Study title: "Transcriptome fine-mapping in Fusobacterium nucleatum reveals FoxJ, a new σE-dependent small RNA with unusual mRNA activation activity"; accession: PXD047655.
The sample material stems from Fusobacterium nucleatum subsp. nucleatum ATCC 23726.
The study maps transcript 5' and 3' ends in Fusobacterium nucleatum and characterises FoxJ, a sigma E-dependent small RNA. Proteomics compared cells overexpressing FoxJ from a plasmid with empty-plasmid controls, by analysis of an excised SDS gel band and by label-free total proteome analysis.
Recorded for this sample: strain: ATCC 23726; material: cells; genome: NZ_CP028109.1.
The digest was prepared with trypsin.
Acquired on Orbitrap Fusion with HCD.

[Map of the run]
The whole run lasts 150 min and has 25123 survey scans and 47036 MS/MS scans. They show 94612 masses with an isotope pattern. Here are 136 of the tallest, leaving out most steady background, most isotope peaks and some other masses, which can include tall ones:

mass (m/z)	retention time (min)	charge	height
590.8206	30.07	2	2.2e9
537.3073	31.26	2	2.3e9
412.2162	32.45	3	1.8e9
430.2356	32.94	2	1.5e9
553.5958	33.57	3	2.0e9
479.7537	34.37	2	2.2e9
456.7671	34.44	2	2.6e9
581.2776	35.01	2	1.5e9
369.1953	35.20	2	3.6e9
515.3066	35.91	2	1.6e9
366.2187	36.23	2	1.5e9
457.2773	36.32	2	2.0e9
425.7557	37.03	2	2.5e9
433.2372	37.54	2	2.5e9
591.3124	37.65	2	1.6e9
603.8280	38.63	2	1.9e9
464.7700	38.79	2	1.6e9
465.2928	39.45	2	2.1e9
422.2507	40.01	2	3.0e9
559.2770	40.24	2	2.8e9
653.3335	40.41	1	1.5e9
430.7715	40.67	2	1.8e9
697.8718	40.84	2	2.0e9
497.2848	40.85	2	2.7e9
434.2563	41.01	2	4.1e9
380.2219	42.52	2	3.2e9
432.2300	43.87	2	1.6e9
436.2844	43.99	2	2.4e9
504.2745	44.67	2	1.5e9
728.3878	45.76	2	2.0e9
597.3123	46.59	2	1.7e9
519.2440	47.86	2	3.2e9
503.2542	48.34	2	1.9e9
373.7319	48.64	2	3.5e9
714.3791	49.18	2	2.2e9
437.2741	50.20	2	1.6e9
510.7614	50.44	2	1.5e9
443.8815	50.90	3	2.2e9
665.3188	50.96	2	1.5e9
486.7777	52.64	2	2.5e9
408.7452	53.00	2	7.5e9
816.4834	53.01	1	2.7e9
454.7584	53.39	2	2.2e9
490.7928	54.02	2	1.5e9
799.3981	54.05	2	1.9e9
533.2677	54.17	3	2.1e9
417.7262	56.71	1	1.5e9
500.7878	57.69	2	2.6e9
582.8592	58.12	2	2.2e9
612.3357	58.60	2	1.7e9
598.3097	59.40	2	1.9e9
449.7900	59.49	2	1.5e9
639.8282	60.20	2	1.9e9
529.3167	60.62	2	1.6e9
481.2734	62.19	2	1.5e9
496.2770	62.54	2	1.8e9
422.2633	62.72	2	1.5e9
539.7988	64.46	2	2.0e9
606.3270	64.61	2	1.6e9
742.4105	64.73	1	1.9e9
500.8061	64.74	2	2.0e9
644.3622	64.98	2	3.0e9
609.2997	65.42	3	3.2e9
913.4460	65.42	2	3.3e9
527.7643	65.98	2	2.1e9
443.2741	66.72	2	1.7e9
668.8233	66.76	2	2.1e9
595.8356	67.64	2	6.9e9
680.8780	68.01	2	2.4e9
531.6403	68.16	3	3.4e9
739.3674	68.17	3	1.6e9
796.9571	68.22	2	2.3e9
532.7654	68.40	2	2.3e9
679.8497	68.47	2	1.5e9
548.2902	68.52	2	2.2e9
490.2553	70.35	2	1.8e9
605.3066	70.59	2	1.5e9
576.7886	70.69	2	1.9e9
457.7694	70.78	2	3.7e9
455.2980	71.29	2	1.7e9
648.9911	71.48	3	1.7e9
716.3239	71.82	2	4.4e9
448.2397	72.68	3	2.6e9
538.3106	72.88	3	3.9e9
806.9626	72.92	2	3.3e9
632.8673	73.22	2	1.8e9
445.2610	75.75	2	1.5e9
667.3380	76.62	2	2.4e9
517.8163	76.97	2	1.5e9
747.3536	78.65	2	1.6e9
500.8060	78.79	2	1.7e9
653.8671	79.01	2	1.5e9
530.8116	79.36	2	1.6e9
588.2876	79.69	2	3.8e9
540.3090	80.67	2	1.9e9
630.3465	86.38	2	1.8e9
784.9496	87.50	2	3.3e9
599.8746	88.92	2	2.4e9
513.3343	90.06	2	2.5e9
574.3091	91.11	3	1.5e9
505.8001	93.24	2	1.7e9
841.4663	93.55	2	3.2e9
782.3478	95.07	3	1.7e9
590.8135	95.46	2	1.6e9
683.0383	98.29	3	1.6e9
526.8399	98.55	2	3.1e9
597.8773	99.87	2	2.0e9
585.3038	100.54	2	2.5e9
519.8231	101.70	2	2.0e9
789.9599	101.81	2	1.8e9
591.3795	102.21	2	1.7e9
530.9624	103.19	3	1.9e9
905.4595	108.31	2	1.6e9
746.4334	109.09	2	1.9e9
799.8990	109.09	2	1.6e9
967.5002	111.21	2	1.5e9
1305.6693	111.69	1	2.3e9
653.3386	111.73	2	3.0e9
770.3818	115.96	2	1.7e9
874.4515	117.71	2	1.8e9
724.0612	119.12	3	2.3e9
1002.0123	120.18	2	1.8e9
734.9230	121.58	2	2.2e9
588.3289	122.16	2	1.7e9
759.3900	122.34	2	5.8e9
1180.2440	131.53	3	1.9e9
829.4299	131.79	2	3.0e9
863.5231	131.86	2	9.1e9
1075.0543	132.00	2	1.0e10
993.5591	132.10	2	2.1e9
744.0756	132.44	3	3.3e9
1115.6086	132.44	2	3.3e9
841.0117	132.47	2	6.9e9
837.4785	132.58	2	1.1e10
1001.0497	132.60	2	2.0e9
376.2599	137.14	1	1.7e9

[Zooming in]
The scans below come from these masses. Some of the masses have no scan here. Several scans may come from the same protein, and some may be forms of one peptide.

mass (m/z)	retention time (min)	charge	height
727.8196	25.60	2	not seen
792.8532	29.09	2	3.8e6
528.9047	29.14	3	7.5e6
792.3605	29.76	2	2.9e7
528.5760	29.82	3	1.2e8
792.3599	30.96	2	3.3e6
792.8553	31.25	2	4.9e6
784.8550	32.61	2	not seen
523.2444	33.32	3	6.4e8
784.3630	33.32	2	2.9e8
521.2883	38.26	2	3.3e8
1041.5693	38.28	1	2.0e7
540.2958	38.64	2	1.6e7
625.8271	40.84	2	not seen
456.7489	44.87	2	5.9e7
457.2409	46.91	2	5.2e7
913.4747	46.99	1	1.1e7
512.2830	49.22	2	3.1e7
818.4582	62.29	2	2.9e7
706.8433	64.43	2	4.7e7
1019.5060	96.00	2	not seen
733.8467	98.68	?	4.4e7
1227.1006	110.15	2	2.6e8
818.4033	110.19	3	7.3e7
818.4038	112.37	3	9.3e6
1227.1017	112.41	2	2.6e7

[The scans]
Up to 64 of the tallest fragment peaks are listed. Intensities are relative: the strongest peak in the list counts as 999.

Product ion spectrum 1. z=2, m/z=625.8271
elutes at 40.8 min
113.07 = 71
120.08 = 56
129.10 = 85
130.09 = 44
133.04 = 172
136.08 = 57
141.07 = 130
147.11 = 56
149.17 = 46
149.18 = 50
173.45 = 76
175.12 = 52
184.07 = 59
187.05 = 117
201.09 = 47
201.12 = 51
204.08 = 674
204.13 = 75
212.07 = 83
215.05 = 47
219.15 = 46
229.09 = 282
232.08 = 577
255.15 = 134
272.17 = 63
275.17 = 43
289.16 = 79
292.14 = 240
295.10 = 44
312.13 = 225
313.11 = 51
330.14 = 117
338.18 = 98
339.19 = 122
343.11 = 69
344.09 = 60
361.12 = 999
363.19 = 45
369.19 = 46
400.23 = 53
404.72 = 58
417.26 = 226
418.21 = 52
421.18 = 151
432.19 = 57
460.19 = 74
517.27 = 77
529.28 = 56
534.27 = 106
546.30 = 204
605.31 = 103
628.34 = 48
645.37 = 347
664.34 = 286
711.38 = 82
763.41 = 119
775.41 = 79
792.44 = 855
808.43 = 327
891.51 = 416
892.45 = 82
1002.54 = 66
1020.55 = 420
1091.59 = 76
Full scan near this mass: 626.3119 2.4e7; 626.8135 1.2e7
Top candidate: NNTIPH(cam)EIAGK
Estimated probability: 0.40
Source protein: Small ribosomal subunit protein uS5 (rpsE, Q8RIH3), if the peptide is right
Fragment ions:
| m/z | ion |
|---|---|
| 147.11 | y1 |
| 204.13 | y2 |
| 275.17 | y3 |
| 711.38 | y6 |
| 808.43 | y7 |
| 404.72 | y7^2+ |
| 229.09 | b2 |
| 330.14 | b3 |
| 129.10 | y1-H2O |
| 130.09 | y1-NH3 |
| 212.07 | b2-NH3 |
| 312.13 | b3-H2O |
| 313.11 | b3-NH3 |

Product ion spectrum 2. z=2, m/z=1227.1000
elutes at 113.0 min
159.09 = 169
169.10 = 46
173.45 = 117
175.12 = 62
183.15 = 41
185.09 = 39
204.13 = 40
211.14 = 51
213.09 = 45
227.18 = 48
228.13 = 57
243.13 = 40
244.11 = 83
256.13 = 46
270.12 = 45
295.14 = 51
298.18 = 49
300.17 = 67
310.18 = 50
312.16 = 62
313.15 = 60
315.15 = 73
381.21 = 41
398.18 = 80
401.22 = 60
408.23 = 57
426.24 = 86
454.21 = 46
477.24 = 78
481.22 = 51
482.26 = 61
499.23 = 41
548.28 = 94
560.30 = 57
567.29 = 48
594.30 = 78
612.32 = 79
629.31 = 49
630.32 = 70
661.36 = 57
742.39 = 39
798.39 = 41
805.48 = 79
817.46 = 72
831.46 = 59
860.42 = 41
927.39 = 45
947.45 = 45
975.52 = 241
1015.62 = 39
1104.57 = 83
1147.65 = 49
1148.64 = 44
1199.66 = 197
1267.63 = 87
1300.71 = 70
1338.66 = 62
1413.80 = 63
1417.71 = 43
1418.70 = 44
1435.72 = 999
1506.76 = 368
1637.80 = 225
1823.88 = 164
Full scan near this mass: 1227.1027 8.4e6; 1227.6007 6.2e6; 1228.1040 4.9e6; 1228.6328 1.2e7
Top candidate: WGATTLWMAPAYEGTGVIAGSASR
Estimated probability: 0.99
Source protein: Small ribosomal subunit protein uS5 (rpsE, Q8RIH3)
Fragment ions:
| m/z | ion |
|---|---|
| 175.12 | y1 |
| 477.24 | y5 |
| 548.28 | y6 |
| 661.36 | y7 |
| 817.46 | y9 |
| 975.52 | y11 |
| 1104.57 | y12 |
| 1267.63 | y13 |
| 1338.66 | y14 |
| 1435.72 | y15 |
| 1506.76 | y16 |
| 1637.80 | y17 |
| 1823.88 | y18 |
| 244.11 | b2 |
| 315.15 | b3 |
| 630.32 | b6 |
| 947.45 | b8 |
| 1417.71 | y15-H2O |
| 1418.70 | y15-NH3 |
| 398.18 | b4-H2O |
| 499.23 | b5-H2O |
| 612.32 | b6-H2O |
| 798.39 | b7-H2O |
| 169.10 | internal AP |
| 300.17 | internal LW |
| 401.22 | internal TLW |
| 159.09 | imm. W |

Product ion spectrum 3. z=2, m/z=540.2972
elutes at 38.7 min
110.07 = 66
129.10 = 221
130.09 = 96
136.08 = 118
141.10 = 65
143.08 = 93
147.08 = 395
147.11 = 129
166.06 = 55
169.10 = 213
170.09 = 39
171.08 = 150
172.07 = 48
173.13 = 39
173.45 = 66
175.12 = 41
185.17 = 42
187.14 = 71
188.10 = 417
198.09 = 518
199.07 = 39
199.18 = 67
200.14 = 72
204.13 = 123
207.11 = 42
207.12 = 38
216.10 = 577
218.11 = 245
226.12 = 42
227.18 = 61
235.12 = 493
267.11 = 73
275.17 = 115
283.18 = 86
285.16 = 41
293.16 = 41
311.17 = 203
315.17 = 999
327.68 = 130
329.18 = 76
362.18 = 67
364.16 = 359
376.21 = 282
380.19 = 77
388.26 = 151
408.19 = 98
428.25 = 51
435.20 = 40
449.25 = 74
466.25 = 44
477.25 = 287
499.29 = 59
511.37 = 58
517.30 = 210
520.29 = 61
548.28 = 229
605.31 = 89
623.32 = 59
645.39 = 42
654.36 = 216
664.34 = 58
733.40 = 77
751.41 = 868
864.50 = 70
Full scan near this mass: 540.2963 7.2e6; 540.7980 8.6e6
Top candidate: NTIPHEIAGK
Estimated probability: 0.99
Source protein: Small ribosomal subunit protein uS5 (rpsE, Q8RIH3)
Fragment ions:
| m/z | ion |
|---|---|
| 147.11 | y1 |
| 204.13 | y2 |
| 275.17 | y3 |
| 388.26 | y4 |
| 517.30 | y5 |
| 654.36 | y6 |
| 327.68 | y6^2+ |
| 751.41 | y7 |
| 376.21 | y7^2+ |
| 864.50 | y8 |
| 216.10 | b2 |
| 329.18 | b3 |
| 129.10 | y1-H2O |
| 130.09 | y1-NH3 |
| 499.29 | y5-H2O |
| 733.40 | y7-H2O |
| 198.09 | b2-H2O |
| 199.07 | b2-NH3 |
| 311.17 | b3-H2O |
| 188.10 | a2 |
| 207.12 | internal PH-CO |
| 235.12 | internal PH |
| 267.11 | internal HE |
| 362.18 | internal HEI-H2O |
| 364.16 | internal PHE |
| 380.19 | internal HEI |
| 449.25 | internal TIPH |
| 477.25 | internal IPHE |
| 548.28 | internal PHEIA |
| 605.31 | internal PHEIAG |
| 110.07 | imm. H |

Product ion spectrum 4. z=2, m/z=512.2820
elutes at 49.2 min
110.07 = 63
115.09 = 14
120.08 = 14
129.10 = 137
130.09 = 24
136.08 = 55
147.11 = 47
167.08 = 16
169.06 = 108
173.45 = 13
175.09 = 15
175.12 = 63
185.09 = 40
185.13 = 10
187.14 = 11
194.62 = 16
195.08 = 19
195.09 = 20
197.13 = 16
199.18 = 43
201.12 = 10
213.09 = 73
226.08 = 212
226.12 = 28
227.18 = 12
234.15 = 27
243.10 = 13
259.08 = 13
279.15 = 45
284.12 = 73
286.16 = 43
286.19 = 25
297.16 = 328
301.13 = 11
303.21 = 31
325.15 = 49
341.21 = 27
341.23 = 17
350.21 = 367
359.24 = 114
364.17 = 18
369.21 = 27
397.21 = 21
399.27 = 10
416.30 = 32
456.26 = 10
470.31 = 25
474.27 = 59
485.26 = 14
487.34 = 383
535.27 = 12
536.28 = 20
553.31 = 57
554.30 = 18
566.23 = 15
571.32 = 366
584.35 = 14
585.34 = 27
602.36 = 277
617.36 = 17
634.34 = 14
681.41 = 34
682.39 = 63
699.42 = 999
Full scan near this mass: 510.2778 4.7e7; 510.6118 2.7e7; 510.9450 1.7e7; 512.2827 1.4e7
Top candidate: AN(-nh3)GVPDAIRK
Estimated probability: 0.75
Source protein: Small ribosomal subunit protein uS5 (rpsE, Q8RIH3), if the peptide is right
Fragment ions:
| m/z | ion |
|---|---|
| 147.11 | y1 |
| 303.21 | y2 |
| 416.30 | y3 |
| 487.34 | y4 |
| 602.36 | y5 |
| 699.42 | y6 |
| 350.21 | y6^2+ |
| 169.06 | b2 |
| 226.08 | b3 |
| 325.15 | b4 |
| 129.10 | y1-H2O |
| 130.09 | y1-NH3 |
| 286.19 | y2-NH3 |
| 399.27 | y3-NH3 |
| 470.31 | y4-NH3 |
| 584.35 | y5-H2O |
| 585.34 | y5-NH3 |
| 681.41 | y6-H2O |
| 682.39 | y6-NH3 |
| 341.21 | y6-H2O^2+ |
| 297.16 | a4 |
| 185.09 | internal PD-CO |
| 185.13 | internal AI |
| 197.13 | internal VP |
| 213.09 | internal PD |
| 284.12 | internal PDA |
| 341.23 | internal AIR |
| 397.21 | internal PDAI |
| 456.26 | internal DAIR |
| 553.31 | internal PDAIR |

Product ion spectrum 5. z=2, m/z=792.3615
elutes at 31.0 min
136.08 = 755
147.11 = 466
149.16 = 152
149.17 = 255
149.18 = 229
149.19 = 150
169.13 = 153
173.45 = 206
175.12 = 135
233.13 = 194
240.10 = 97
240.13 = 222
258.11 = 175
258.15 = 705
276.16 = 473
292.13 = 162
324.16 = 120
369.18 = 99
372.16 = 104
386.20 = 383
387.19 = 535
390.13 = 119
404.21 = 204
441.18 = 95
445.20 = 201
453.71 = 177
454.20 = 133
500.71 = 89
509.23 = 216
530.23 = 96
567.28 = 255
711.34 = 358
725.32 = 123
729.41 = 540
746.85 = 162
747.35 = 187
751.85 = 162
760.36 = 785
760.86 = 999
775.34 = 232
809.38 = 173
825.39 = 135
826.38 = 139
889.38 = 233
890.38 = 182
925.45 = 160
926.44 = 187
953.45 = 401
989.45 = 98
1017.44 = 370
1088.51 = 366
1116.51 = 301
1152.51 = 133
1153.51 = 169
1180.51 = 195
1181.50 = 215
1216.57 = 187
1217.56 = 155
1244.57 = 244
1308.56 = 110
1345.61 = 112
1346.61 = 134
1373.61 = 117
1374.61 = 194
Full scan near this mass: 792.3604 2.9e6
Top candidate: M(ox)LNREDNQYQEK
Estimated probability: 0.99
Source protein: Small ribosomal subunit protein uS5 (rpsE, Q8RIH3)
Fragment ions:
| m/z | ion |
|---|---|
| 147.11 | y1 |
| 276.16 | y2 |
| 404.21 | y3 |
| 567.28 | y4 |
| 809.38 | y6 |
| 775.34 | b6 |
| 889.38 | b7 |
| 445.20 | b7^2+ |
| 1017.44 | b8 |
| 509.23 | b8^2+ |
| 1180.51 | b9 |
| 1308.56 | b10 |
| 258.15 | y2-H2O |
| 386.20 | y3-H2O |
| 387.19 | y3-NH3 |
| 711.34 | b6-CH4SO |
| 825.39 | b7-CH4SO |
| 953.45 | b8-CH4SO |
| 500.71 | b8-NH3^2+ |
| 1116.51 | b9-CH4SO |
| 1244.57 | b10-CH4SO |
| 1373.61 | b11-CH4SO |
| 233.13 | a2 |
| 747.35 | a6 |
| 989.45 | a8 |
| 1152.51 | a9 |
| 760.36 | p-CH4SO^2+ |
| 136.08 | imm. Y |
| 760.86 | p-CH4SO^2+ iso1 |
| 1153.51 | a9 iso1 |
| 1181.50 | b9 iso1 |
| 1374.61 | b11-CH4SO iso1 |

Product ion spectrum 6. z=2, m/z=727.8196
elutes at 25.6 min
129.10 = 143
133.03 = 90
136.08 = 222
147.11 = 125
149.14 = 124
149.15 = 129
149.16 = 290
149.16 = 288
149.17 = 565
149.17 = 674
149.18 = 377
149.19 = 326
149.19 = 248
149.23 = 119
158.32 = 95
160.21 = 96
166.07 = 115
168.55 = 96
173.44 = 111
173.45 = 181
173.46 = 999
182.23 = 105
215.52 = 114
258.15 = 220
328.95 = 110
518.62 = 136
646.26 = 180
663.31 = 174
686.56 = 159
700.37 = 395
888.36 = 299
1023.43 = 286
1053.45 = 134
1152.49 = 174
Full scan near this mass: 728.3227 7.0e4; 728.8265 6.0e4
Top candidate: MNREDNQYQEK
Estimated probability: 0.90
Source protein: a variant or close relative of Small ribosomal subunit protein uS5 (rpsE, Q8RIH3)
Fragment ions:
| m/z | ion |
|---|---|
| 147.11 | y1 |
| 1053.45 | y8 |
| 646.26 | b5 |
| 888.36 | b7 |
| 129.10 | y1-H2O |
| 258.15 | y2-H2O |
| 136.08 | imm. Y |

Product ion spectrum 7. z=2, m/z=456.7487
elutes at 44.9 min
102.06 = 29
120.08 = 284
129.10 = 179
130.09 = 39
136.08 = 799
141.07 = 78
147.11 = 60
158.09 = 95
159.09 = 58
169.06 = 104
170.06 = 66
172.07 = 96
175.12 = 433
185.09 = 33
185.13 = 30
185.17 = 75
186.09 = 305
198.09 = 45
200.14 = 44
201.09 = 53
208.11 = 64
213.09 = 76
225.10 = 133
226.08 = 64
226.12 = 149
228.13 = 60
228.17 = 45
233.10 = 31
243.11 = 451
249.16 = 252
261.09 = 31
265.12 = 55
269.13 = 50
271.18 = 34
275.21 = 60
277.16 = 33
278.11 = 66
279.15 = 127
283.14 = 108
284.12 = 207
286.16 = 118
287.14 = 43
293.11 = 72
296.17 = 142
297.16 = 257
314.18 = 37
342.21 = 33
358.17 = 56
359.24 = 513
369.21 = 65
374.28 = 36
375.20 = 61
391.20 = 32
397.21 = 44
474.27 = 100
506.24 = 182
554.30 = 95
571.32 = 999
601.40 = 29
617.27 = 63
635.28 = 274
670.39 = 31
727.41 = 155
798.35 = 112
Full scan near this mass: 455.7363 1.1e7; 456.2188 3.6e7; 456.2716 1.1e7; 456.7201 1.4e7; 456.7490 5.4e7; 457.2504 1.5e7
Top candidate: ANGVPDAIR
Estimated probability: 0.99
Source protein: Small ribosomal subunit protein uS5 (rpsE, Q8RIH3)
Fragment ions:
| m/z | ion |
|---|---|
| 175.12 | y1 |
| 359.24 | y3 |
| 474.27 | y4 |
| 571.32 | y5 |
| 286.16 | y5^2+ |
| 670.39 | y6 |
| 727.41 | y7 |
| 186.09 | b2 |
| 243.11 | b3 |
| 271.18 | y2-NH3 |
| 342.21 | y3-NH3 |
| 554.30 | y5-NH3 |
| 277.16 | y5-H2O^2+ |
| 169.06 | b2-NH3 |
| 225.10 | b3-H2O |
| 226.08 | b3-NH3 |
| 158.09 | a2 |
| 172.07 | internal NG |
| 185.09 | internal PD-CO |
| 185.13 | internal AI |
| 213.09 | internal PD |
| 284.12 | internal PDA |
| 397.21 | internal PDAI |
Another precursor seems to contribute: LYEMAER [z=2] - y3 375.20, y4 506.24, y5 635.28, y6 798.35

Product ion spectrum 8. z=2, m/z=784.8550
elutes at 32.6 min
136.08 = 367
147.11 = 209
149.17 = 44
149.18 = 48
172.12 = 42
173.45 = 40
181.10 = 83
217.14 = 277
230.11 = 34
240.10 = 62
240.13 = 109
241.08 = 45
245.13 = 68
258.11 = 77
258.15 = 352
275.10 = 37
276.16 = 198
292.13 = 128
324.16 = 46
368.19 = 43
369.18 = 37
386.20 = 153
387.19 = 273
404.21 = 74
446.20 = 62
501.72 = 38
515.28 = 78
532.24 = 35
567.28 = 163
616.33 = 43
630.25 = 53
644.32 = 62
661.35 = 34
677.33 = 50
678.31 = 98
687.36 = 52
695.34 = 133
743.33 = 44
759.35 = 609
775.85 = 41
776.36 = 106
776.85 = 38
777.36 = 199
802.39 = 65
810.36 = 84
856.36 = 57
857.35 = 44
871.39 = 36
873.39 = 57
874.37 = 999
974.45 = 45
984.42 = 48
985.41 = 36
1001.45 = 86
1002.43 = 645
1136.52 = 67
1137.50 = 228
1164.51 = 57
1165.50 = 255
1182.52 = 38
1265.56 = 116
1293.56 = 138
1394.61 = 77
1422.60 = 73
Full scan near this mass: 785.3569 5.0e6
Relative to scan 5, this peptide measures about 15.01 Da lighter. The peaks in common include scan 5's y1, y2, y3 and y4. Shifted by that mass, divided by the ion's charge: that scan's b7 to 874.37, b8 to 1002.43, b8^2+ to 501.72, b9 to 1165.50, b10 to 1293.56.
Top candidate: MLNREDN(deam)QYQEK
Estimated probability: 0.99
Source protein: Small ribosomal subunit protein uS5 (rpsE, Q8RIH3)
Fragment ions:
| m/z | ion |
|---|---|
| 147.11 | y1 |
| 276.16 | y2 |
| 404.21 | y3 |
| 567.28 | y4 |
| 695.34 | y5 |
| 810.36 | y6 |
| 245.13 | b2 |
| 515.28 | b4 |
| 644.32 | b5 |
| 759.35 | b6 |
| 874.37 | b7 |
| 1002.43 | b8 |
| 501.72 | b8^2+ |
| 1165.50 | b9 |
| 1293.56 | b10 |
| 1422.60 | b11 |
| 258.15 | y2-H2O |
| 386.20 | y3-H2O |
| 387.19 | y3-NH3 |
| 677.33 | y5-H2O |
| 678.31 | y5-NH3 |
| 856.36 | b7-H2O |
| 857.35 | b7-NH3 |
| 984.42 | b8-H2O |
| 985.41 | b8-NH3 |
| 217.14 | a2 |
| 616.33 | a5 |
| 1137.50 | a9 |
| 1265.56 | a10 |
| 1394.61 | a11 |
| 775.85 | p-H2O^2+ |
| 230.11 | internal QE-CO |
| 240.10 | internal QE-H2O |
| 258.11 | internal QE |
| 292.13 | internal QY |
| 136.08 | imm. Y |

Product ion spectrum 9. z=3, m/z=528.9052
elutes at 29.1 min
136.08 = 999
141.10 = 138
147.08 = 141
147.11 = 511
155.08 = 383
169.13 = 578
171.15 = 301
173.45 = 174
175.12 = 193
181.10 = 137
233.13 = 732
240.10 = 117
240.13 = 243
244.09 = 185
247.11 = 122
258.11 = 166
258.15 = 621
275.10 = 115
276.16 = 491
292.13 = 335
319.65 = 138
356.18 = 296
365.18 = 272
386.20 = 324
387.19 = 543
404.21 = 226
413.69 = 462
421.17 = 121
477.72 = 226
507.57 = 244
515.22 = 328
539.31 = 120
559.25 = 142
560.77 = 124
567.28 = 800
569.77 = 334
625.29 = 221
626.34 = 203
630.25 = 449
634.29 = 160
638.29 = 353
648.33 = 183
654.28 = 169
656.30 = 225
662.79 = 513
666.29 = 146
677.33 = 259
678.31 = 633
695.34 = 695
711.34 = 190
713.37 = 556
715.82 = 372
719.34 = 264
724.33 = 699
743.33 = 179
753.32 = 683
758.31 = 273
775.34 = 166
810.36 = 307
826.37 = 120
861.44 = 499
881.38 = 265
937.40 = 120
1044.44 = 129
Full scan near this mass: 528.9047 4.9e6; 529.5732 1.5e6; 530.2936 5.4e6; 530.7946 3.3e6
Compared with scan 5, this peptide measures about 0.99 Da heavier. The peaks in common include scan 5's b6, y1, y2, y3 and y4. Shifted by that mass: that scan's y6 to 810.36.
Top candidate: M(ox)LNREDN(deam)QYQEK
Estimated probability: 0.99
Source protein: Small ribosomal subunit protein uS5 (rpsE, Q8RIH3)
Fragment ions:
| m/z | ion |
|---|---|
| 147.11 | y1 |
| 276.16 | y2 |
| 404.21 | y3 |
| 567.28 | y4 |
| 695.34 | y5 |
| 810.36 | y6 |
| 662.79 | y10^2+ |
| 719.34 | y11^2+ |
| 775.34 | b6 |
| 258.15 | y2-H2O |
| 386.20 | y3-H2O |
| 387.19 | y3-NH3 |
| 677.33 | y5-H2O |
| 678.31 | y5-NH3 |
| 654.28 | y10-NH3^2+ |
| 711.34 | b6-CH4SO |
| 758.31 | b6-NH3 |
| 826.37 | b7-CH4SO |
| 233.13 | a2 |
| 507.57 | p-CH4SO^3+ |
| 240.10 | internal QE-H2O |
| 244.09 | internal N(deam)Q |
| 258.11 | internal QE |
| 292.13 | internal QY |
| 421.17 | internal YQE |
| 515.22 | internal NRED |
| 136.08 | imm. Y |

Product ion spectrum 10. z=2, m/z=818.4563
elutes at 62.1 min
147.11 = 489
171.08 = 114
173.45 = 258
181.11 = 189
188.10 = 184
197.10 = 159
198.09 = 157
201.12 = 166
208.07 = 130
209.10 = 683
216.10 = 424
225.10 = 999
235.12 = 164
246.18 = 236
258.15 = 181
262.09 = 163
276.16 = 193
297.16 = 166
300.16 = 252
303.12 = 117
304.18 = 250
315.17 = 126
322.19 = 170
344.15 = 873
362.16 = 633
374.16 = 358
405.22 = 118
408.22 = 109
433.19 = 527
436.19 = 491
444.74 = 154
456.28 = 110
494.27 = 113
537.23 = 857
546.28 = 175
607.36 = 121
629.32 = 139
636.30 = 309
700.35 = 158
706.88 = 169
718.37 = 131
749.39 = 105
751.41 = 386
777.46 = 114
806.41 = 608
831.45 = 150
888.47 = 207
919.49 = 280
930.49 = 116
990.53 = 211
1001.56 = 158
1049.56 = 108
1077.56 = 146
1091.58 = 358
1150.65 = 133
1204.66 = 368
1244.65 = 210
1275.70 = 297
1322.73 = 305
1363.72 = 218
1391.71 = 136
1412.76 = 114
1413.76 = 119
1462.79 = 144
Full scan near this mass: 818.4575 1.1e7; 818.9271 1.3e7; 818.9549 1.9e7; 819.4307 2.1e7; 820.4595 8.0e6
Top candidate: unidentified

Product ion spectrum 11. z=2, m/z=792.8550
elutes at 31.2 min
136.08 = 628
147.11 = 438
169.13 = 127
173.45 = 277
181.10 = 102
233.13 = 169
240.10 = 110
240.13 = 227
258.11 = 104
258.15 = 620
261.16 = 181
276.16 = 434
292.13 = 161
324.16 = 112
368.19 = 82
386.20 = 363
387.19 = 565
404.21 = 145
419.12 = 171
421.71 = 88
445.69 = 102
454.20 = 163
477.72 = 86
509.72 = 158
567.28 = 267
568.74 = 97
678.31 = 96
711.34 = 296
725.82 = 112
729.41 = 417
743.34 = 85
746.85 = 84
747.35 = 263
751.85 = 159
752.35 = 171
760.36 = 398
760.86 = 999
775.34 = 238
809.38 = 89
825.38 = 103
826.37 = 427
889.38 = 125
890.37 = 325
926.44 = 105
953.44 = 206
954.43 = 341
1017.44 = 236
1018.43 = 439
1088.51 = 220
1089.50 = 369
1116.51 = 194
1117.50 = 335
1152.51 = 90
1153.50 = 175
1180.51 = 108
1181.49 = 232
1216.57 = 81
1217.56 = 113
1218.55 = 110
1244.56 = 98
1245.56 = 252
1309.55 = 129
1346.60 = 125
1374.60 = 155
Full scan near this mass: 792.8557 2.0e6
Same neutral mass as scan 9, at another charge, but 2 min later. Shared peaks include scan 9's b6, y1, y2, y3 and y4.
Top candidate: M(ox)LNREDN(deam)QYQEK
Estimated probability: 0.85
Could also be: M(ox)LN(deam)REDNQYQEK (confidence 0.15)
The fragments leave the site open.
Source protein: Small ribosomal subunit protein uS5 (rpsE, Q8RIH3)
Fragment ions, assuming the first:
| m/z | ion |
|---|---|
| 147.11 | y1 |
| 276.16 | y2 |
| 404.21 | y3 |
| 567.28 | y4 |
| 775.34 | b6 |
| 890.37 | b7 |
| 445.69 | b7^2+ |
| 1018.43 | b8 |
| 509.72 | b8^2+ |
| 1181.49 | b9 |
| 1309.55 | b10 |
| 258.15 | y2-H2O |
| 386.20 | y3-H2O |
| 387.19 | y3-NH3 |
| 678.31 | y5-NH3 |
| 711.34 | b6-CH4SO |
| 826.37 | b7-CH4SO |
| 954.43 | b8-CH4SO |
| 1117.50 | b9-CH4SO |
| 1245.56 | b10-CH4SO |
| 1374.60 | b11-CH4SO |
| 233.13 | a2 |
| 747.35 | a6 |
| 1153.50 | a9 |
| 760.86 | p-CH4SO^2+ |
| 136.08 | imm. Y |

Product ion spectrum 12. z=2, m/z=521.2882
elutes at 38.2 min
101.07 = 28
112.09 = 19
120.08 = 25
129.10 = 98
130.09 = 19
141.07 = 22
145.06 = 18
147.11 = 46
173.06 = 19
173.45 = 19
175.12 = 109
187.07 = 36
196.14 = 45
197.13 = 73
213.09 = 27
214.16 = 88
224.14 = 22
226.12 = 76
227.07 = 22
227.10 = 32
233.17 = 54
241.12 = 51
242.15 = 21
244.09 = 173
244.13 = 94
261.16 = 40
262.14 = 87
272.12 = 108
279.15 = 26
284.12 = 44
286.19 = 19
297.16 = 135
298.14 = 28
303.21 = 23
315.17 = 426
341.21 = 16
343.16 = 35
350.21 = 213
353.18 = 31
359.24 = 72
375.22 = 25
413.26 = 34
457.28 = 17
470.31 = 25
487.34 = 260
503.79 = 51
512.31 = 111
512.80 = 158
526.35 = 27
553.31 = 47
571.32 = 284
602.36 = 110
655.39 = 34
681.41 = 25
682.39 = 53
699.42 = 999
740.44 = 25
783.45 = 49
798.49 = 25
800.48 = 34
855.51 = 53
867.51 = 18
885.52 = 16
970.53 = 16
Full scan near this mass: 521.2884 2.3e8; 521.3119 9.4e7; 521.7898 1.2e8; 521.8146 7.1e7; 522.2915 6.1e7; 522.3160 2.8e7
Top candidate: AN(deam)GVPDAIRK
Estimated probability: 0.99
Source protein: Small ribosomal subunit protein uS5 (rpsE, Q8RIH3)
Fragment ions:
| m/z | ion |
|---|---|
| 147.11 | y1 |
| 303.21 | y2 |
| 487.34 | y4 |
| 602.36 | y5 |
| 699.42 | y6 |
| 350.21 | y6^2+ |
| 798.49 | y7 |
| 855.51 | y8 |
| 970.53 | y9 |
| 187.07 | b2 |
| 244.09 | b3 |
| 343.16 | b4 |
| 129.10 | y1-H2O |
| 130.09 | y1-NH3 |
| 286.19 | y2-NH3 |
| 470.31 | y4-NH3 |
| 681.41 | y6-H2O |
| 682.39 | y6-NH3 |
| 341.21 | y6-H2O^2+ |
| 227.07 | b3-NH3 |
| 315.17 | a4 |
| 145.06 | internal N(deam)G-CO |
| 173.06 | internal N(deam)G |
| 197.13 | internal VP |
| 213.09 | internal PD |
| 272.12 | internal N(deam)GV |
| 284.12 | internal PDA |
| 553.31 | internal PDAIR |
| 112.09 | imm. R-NH3 |

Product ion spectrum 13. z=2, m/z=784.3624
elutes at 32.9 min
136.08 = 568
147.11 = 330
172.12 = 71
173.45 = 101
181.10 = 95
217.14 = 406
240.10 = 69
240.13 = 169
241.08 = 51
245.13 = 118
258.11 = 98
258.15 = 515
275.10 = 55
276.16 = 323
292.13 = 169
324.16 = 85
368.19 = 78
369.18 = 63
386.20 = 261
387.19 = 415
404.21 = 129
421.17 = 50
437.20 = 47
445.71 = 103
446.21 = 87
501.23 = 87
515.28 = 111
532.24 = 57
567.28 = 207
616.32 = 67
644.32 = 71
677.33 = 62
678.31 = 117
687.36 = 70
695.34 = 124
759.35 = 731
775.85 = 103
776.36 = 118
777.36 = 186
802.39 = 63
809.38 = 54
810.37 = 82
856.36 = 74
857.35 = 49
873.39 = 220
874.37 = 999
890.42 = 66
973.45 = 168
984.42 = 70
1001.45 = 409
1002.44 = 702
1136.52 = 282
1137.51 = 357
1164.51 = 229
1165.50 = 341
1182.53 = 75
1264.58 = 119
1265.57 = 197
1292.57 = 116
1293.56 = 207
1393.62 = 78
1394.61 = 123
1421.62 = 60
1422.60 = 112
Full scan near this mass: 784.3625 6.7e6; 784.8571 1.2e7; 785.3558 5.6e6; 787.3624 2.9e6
Against scan 8, the neutral mass is about 0.99 Da lighter. Shared peaks include that scan's b4, b5, b6, y1, y2, y3, y4 and y5. Moved by the same mass, divided by the ion's charge: scan 8's b7 to 873.39, b8 to 1001.45, b8^2+ to 501.23, b9 to 1164.51, b10 to 1292.57.
Top candidate: MLNREDNQYQEK
Estimated probability: 0.99
Source protein: Small ribosomal subunit protein uS5 (rpsE, Q8RIH3)
Fragment ions:
| m/z | ion |
|---|---|
| 147.11 | y1 |
| 276.16 | y2 |
| 404.21 | y3 |
| 567.28 | y4 |
| 695.34 | y5 |
| 809.38 | y6 |
| 245.13 | b2 |
| 515.28 | b4 |
| 644.32 | b5 |
| 759.35 | b6 |
| 873.39 | b7 |
| 437.20 | b7^2+ |
| 1001.45 | b8 |
| 501.23 | b8^2+ |
| 1164.51 | b9 |
| 1292.57 | b10 |
| 1421.62 | b11 |
| 258.15 | y2-H2O |
| 386.20 | y3-H2O |
| 387.19 | y3-NH3 |
| 677.33 | y5-H2O |
| 678.31 | y5-NH3 |
| 856.36 | b7-NH3 |
| 984.42 | b8-NH3 |
| 217.14 | a2 |
| 616.32 | a5 |
| 973.45 | a8 |
| 1136.52 | a9 |
| 1264.58 | a10 |
| 1393.62 | a11 |
| 775.85 | p-NH3^2+ |
| 240.10 | internal QE-H2O |
| 258.11 | internal QE |
| 292.13 | internal QY |
| 421.17 | internal YQE |
| 136.08 | imm. Y |
| 776.36 | p-NH3^2+ iso1 |
| 1137.51 | a9 iso1 |
| 1394.61 | a11 iso1 |

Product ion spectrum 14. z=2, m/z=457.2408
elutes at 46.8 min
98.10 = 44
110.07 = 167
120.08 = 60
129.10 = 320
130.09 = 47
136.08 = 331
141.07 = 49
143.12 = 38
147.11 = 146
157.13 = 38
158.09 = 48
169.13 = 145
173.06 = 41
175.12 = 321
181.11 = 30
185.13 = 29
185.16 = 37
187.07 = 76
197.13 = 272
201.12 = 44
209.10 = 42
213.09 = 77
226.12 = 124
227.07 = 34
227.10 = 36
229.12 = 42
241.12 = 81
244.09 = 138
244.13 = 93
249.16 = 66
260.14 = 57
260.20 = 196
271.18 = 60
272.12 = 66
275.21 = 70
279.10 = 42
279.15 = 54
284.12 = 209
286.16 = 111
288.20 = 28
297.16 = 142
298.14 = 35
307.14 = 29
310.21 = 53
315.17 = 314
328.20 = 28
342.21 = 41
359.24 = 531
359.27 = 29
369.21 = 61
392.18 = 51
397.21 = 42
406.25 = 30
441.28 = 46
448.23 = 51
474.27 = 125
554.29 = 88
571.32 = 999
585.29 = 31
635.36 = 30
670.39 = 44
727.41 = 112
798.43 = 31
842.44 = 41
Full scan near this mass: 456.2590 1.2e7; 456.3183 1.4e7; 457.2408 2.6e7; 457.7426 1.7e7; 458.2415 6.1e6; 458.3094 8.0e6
Relative to scan 7, this peptide measures about 0.98 Da heavier. Recurring here: that scan's y1, y3, y4, y5, y5^2+, y6 and y7. Shifted by that mass: scan 7's b2 to 187.07, b3 to 244.09.
Top candidate: AN(deam)GVPDAIR
Estimated probability: 0.99
Source protein: Small ribosomal subunit protein uS5 (rpsE, Q8RIH3)
Fragment ions:
| m/z | ion |
|---|---|
| 175.12 | y1 |
| 288.20 | y2 |
| 359.24 | y3 |
| 474.27 | y4 |
| 571.32 | y5 |
| 286.16 | y5^2+ |
| 670.39 | y6 |
| 727.41 | y7 |
| 842.44 | y8 |
| 187.07 | b2 |
| 244.09 | b3 |
| 158.09 | y1-NH3 |
| 271.18 | y2-NH3 |
| 342.21 | y3-NH3 |
| 554.29 | y5-NH3 |
| 227.07 | b3-NH3 |
| 448.23 | p-H2O^2+ |
| 157.13 | internal AI-CO |
| 169.13 | internal VP-CO |
| 173.06 | internal N(deam)G |
| 185.13 | internal AI |
| 197.13 | internal VP |
| 213.09 | internal PD |
| 272.12 | internal N(deam)GV |
| 284.12 | internal PDA |
| 397.21 | internal PDAI |

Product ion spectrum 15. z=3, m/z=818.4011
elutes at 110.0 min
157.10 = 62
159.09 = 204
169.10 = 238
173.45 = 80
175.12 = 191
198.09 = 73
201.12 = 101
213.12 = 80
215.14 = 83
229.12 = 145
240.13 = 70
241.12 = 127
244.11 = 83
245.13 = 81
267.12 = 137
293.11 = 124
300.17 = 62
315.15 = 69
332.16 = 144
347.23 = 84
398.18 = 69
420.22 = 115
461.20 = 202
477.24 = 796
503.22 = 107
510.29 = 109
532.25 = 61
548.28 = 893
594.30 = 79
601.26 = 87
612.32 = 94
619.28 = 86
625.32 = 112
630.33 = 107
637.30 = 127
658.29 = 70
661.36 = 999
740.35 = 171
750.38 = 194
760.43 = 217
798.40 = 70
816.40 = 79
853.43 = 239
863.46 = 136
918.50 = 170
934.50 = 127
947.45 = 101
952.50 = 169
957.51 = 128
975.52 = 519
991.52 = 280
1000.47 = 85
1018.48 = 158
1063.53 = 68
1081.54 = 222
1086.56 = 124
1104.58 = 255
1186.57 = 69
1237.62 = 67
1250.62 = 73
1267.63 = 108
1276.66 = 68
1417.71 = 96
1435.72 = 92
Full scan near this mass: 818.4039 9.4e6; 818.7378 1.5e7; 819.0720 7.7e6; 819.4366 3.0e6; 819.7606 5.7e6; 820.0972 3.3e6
The same neutral mass as scan 2, at another charge, but 3 min earlier. The peaks in common include that scan's y1, y5, y6, y7, y11, y12, y13 and y15.
Top candidate: WGATTLWMAPAYEGTGVIAGSASR
Estimated probability: 0.98
Source protein: Small ribosomal subunit protein uS5 (rpsE, Q8RIH3)
Fragment ions:
| m/z | ion |
|---|---|
| 175.12 | y1 |
| 420.22 | y4 |
| 477.24 | y5 |
| 548.28 | y6 |
| 661.36 | y7 |
| 760.43 | y8 |
| 918.50 | y10 |
| 975.52 | y11 |
| 1104.58 | y12 |
| 1267.63 | y13 |
| 1435.72 | y15 |
| 244.11 | b2 |
| 315.15 | b3 |
| 630.33 | b6 |
| 816.40 | b7 |
| 947.45 | b8 |
| 1018.48 | b9 |
| 1186.57 | b11 |
| 245.13 | y2-NH3 |
| 957.51 | y11-H2O |
| 1086.56 | y12-H2O |
| 1417.71 | y15-H2O |
| 398.18 | b4-H2O |
| 612.32 | b6-H2O |
| 798.40 | b7-H2O |
| 1000.47 | b9-H2O |
| 157.10 | internal GV |
| 169.10 | internal AP |
| 215.14 | internal TL |
| 240.13 | internal APA |
| 293.11 | internal YE |
| 300.17 | internal LW |
| 332.16 | internal PAY |
| 461.20 | internal PAYE |
| 159.09 | imm. W |

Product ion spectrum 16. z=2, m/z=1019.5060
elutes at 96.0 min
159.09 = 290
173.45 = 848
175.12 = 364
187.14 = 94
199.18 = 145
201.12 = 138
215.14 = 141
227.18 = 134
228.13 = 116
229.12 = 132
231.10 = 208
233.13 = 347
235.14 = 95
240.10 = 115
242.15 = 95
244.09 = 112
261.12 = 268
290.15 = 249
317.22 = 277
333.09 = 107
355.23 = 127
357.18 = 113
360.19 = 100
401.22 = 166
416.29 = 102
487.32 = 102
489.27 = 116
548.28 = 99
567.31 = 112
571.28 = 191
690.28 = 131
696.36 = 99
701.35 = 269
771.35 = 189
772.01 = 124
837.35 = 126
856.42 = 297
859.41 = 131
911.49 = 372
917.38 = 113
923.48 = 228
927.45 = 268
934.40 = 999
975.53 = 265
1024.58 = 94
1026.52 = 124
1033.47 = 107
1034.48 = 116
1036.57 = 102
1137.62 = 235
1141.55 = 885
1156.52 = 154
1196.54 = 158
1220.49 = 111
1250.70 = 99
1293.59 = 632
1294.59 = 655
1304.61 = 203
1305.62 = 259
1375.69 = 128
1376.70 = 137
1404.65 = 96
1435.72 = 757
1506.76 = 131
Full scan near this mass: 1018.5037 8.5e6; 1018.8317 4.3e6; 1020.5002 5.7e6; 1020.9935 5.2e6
Relative to scan 15, this peptide measures about 415.18 Da lighter. The peaks in common include that scan's y1, y6, y11 and y15. Shifted by that mass: scan 15's b6 to 215.14 (b2 here), b7 to 401.22 (b3 here).
Top candidate: TLWMAPAYEGTGVIAGSASR
Estimated probability: 0.75
Source protein: Small ribosomal subunit protein uS5 (rpsE, Q8RIH3), if the peptide is right
Fragment ions:
| m/z | ion |
|---|---|
| 175.12 | y1 |
| 548.28 | y6 |
| 975.53 | y11 |
| 1435.72 | y15 |
| 1506.76 | y16 |
| 215.14 | b2 |
| 401.22 | b3 |
| 187.14 | a2 |
| 159.09 | imm. W |

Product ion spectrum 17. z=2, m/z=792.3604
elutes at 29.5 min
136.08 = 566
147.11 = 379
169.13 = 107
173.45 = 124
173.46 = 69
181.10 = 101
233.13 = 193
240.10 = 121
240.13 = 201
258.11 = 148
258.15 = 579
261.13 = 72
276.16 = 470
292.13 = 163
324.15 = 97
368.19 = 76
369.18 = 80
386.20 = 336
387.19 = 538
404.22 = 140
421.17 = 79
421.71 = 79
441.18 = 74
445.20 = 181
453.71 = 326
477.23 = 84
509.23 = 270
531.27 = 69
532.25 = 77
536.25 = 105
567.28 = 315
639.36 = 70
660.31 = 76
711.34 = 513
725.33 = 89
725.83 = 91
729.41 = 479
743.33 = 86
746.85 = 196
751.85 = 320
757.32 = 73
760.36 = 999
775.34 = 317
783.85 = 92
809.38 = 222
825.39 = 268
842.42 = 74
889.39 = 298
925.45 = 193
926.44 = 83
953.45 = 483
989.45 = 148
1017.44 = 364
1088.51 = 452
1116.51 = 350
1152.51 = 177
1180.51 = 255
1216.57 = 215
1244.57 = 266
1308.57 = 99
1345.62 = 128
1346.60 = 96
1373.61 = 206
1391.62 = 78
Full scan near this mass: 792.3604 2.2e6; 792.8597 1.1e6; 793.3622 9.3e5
The same precursor as scan 5, but 2 min earlier. The peaks in common include that scan's b8^2+, b9, b10, y1, y2, y3, y4 and y6.
Top candidate: M(ox)LNREDNQYQEK
Estimated probability: 0.99
Source protein: Small ribosomal subunit protein uS5 (rpsE, Q8RIH3)
Fragment ions:
| m/z | ion |
|---|---|
| 147.11 | y1 |
| 276.16 | y2 |
| 404.22 | y3 |
| 567.28 | y4 |
| 809.38 | y6 |
| 261.13 | b2 |
| 531.27 | b4 |
| 660.31 | b5 |
| 775.34 | b6 |
| 889.39 | b7 |
| 445.20 | b7^2+ |
| 1017.44 | b8 |
| 509.23 | b8^2+ |
| 1180.51 | b9 |
| 1308.57 | b10 |
| 258.15 | y2-H2O |
| 386.20 | y3-H2O |
| 387.19 | y3-NH3 |
| 711.34 | b6-CH4SO |
| 757.32 | b6-H2O |
| 825.39 | b7-CH4SO |
| 953.45 | b8-CH4SO |
| 1116.51 | b9-CH4SO |
| 1244.57 | b10-CH4SO |
| 1373.61 | b11-CH4SO |
| 233.13 | a2 |
| 989.45 | a8 |
| 1152.51 | a9 |
| 760.36 | p-CH4SO^2+ |
| 783.85 | p-NH3^2+ |
| 240.10 | internal QE-H2O |
| 258.11 | internal QE |
| 292.13 | internal QY |
| 421.17 | internal YQE |
| 136.08 | imm. Y |

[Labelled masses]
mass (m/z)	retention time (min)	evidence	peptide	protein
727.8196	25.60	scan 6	MNREDNQYQEK	a variant or close relative of rpsE
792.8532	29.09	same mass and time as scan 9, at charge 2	M(ox)LNREDN(deam)QYQEK	rpsE
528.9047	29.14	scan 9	M(ox)LNREDN(deam)QYQEK	rpsE
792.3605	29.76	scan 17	M(ox)LNREDNQYQEK	rpsE
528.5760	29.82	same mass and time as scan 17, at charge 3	M(ox)LNREDNQYQEK	rpsE
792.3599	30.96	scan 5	M(ox)LNREDNQYQEK	rpsE
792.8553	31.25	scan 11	M(ox)LNREDN(deam)QYQEK (site uncertain)	rpsE
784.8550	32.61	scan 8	MLNREDN(deam)QYQEK	rpsE
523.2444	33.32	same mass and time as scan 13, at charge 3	MLNREDNQYQEK	rpsE
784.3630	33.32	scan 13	MLNREDNQYQEK	rpsE
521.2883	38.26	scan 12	AN(deam)GVPDAIRK	rpsE
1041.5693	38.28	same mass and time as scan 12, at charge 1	AN(deam)GVPDAIRK	rpsE
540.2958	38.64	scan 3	NTIPHEIAGK	rpsE
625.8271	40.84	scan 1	NNTIPH(cam)EIAGK (only a guess)	rpsE, if the peptide is right
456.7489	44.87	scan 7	ANGVPDAIR	rpsE
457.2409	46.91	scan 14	AN(deam)GVPDAIR	rpsE
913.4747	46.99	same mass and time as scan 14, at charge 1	AN(deam)GVPDAIR	rpsE
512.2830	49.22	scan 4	AN(-nh3)GVPDAIRK (uncertain)	rpsE, if the peptide is right
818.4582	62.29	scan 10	not assigned	-
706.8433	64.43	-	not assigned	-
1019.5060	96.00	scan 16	TLWMAPAYEGTGVIAGSASR (uncertain)	rpsE, if the peptide is right
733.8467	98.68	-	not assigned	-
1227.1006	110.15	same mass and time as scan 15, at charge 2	WGATTLWMAPAYEGTGVIAGSASR	rpsE
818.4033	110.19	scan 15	WGATTLWMAPAYEGTGVIAGSASR	rpsE
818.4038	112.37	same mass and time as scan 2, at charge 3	WGATTLWMAPAYEGTGVIAGSASR	rpsE
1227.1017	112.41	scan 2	WGATTLWMAPAYEGTGVIAGSASR	rpsE

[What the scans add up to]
- Scans 2, 3, 5, 6, 7, 8, 9, 11, 12, 13, 14, 15 and 17: 6 peptides of Small ribosomal subunit protein uS5 (rpsE, Q8RIH3) or of its close relatives. Scans 1, 4 and 16 may belong here too.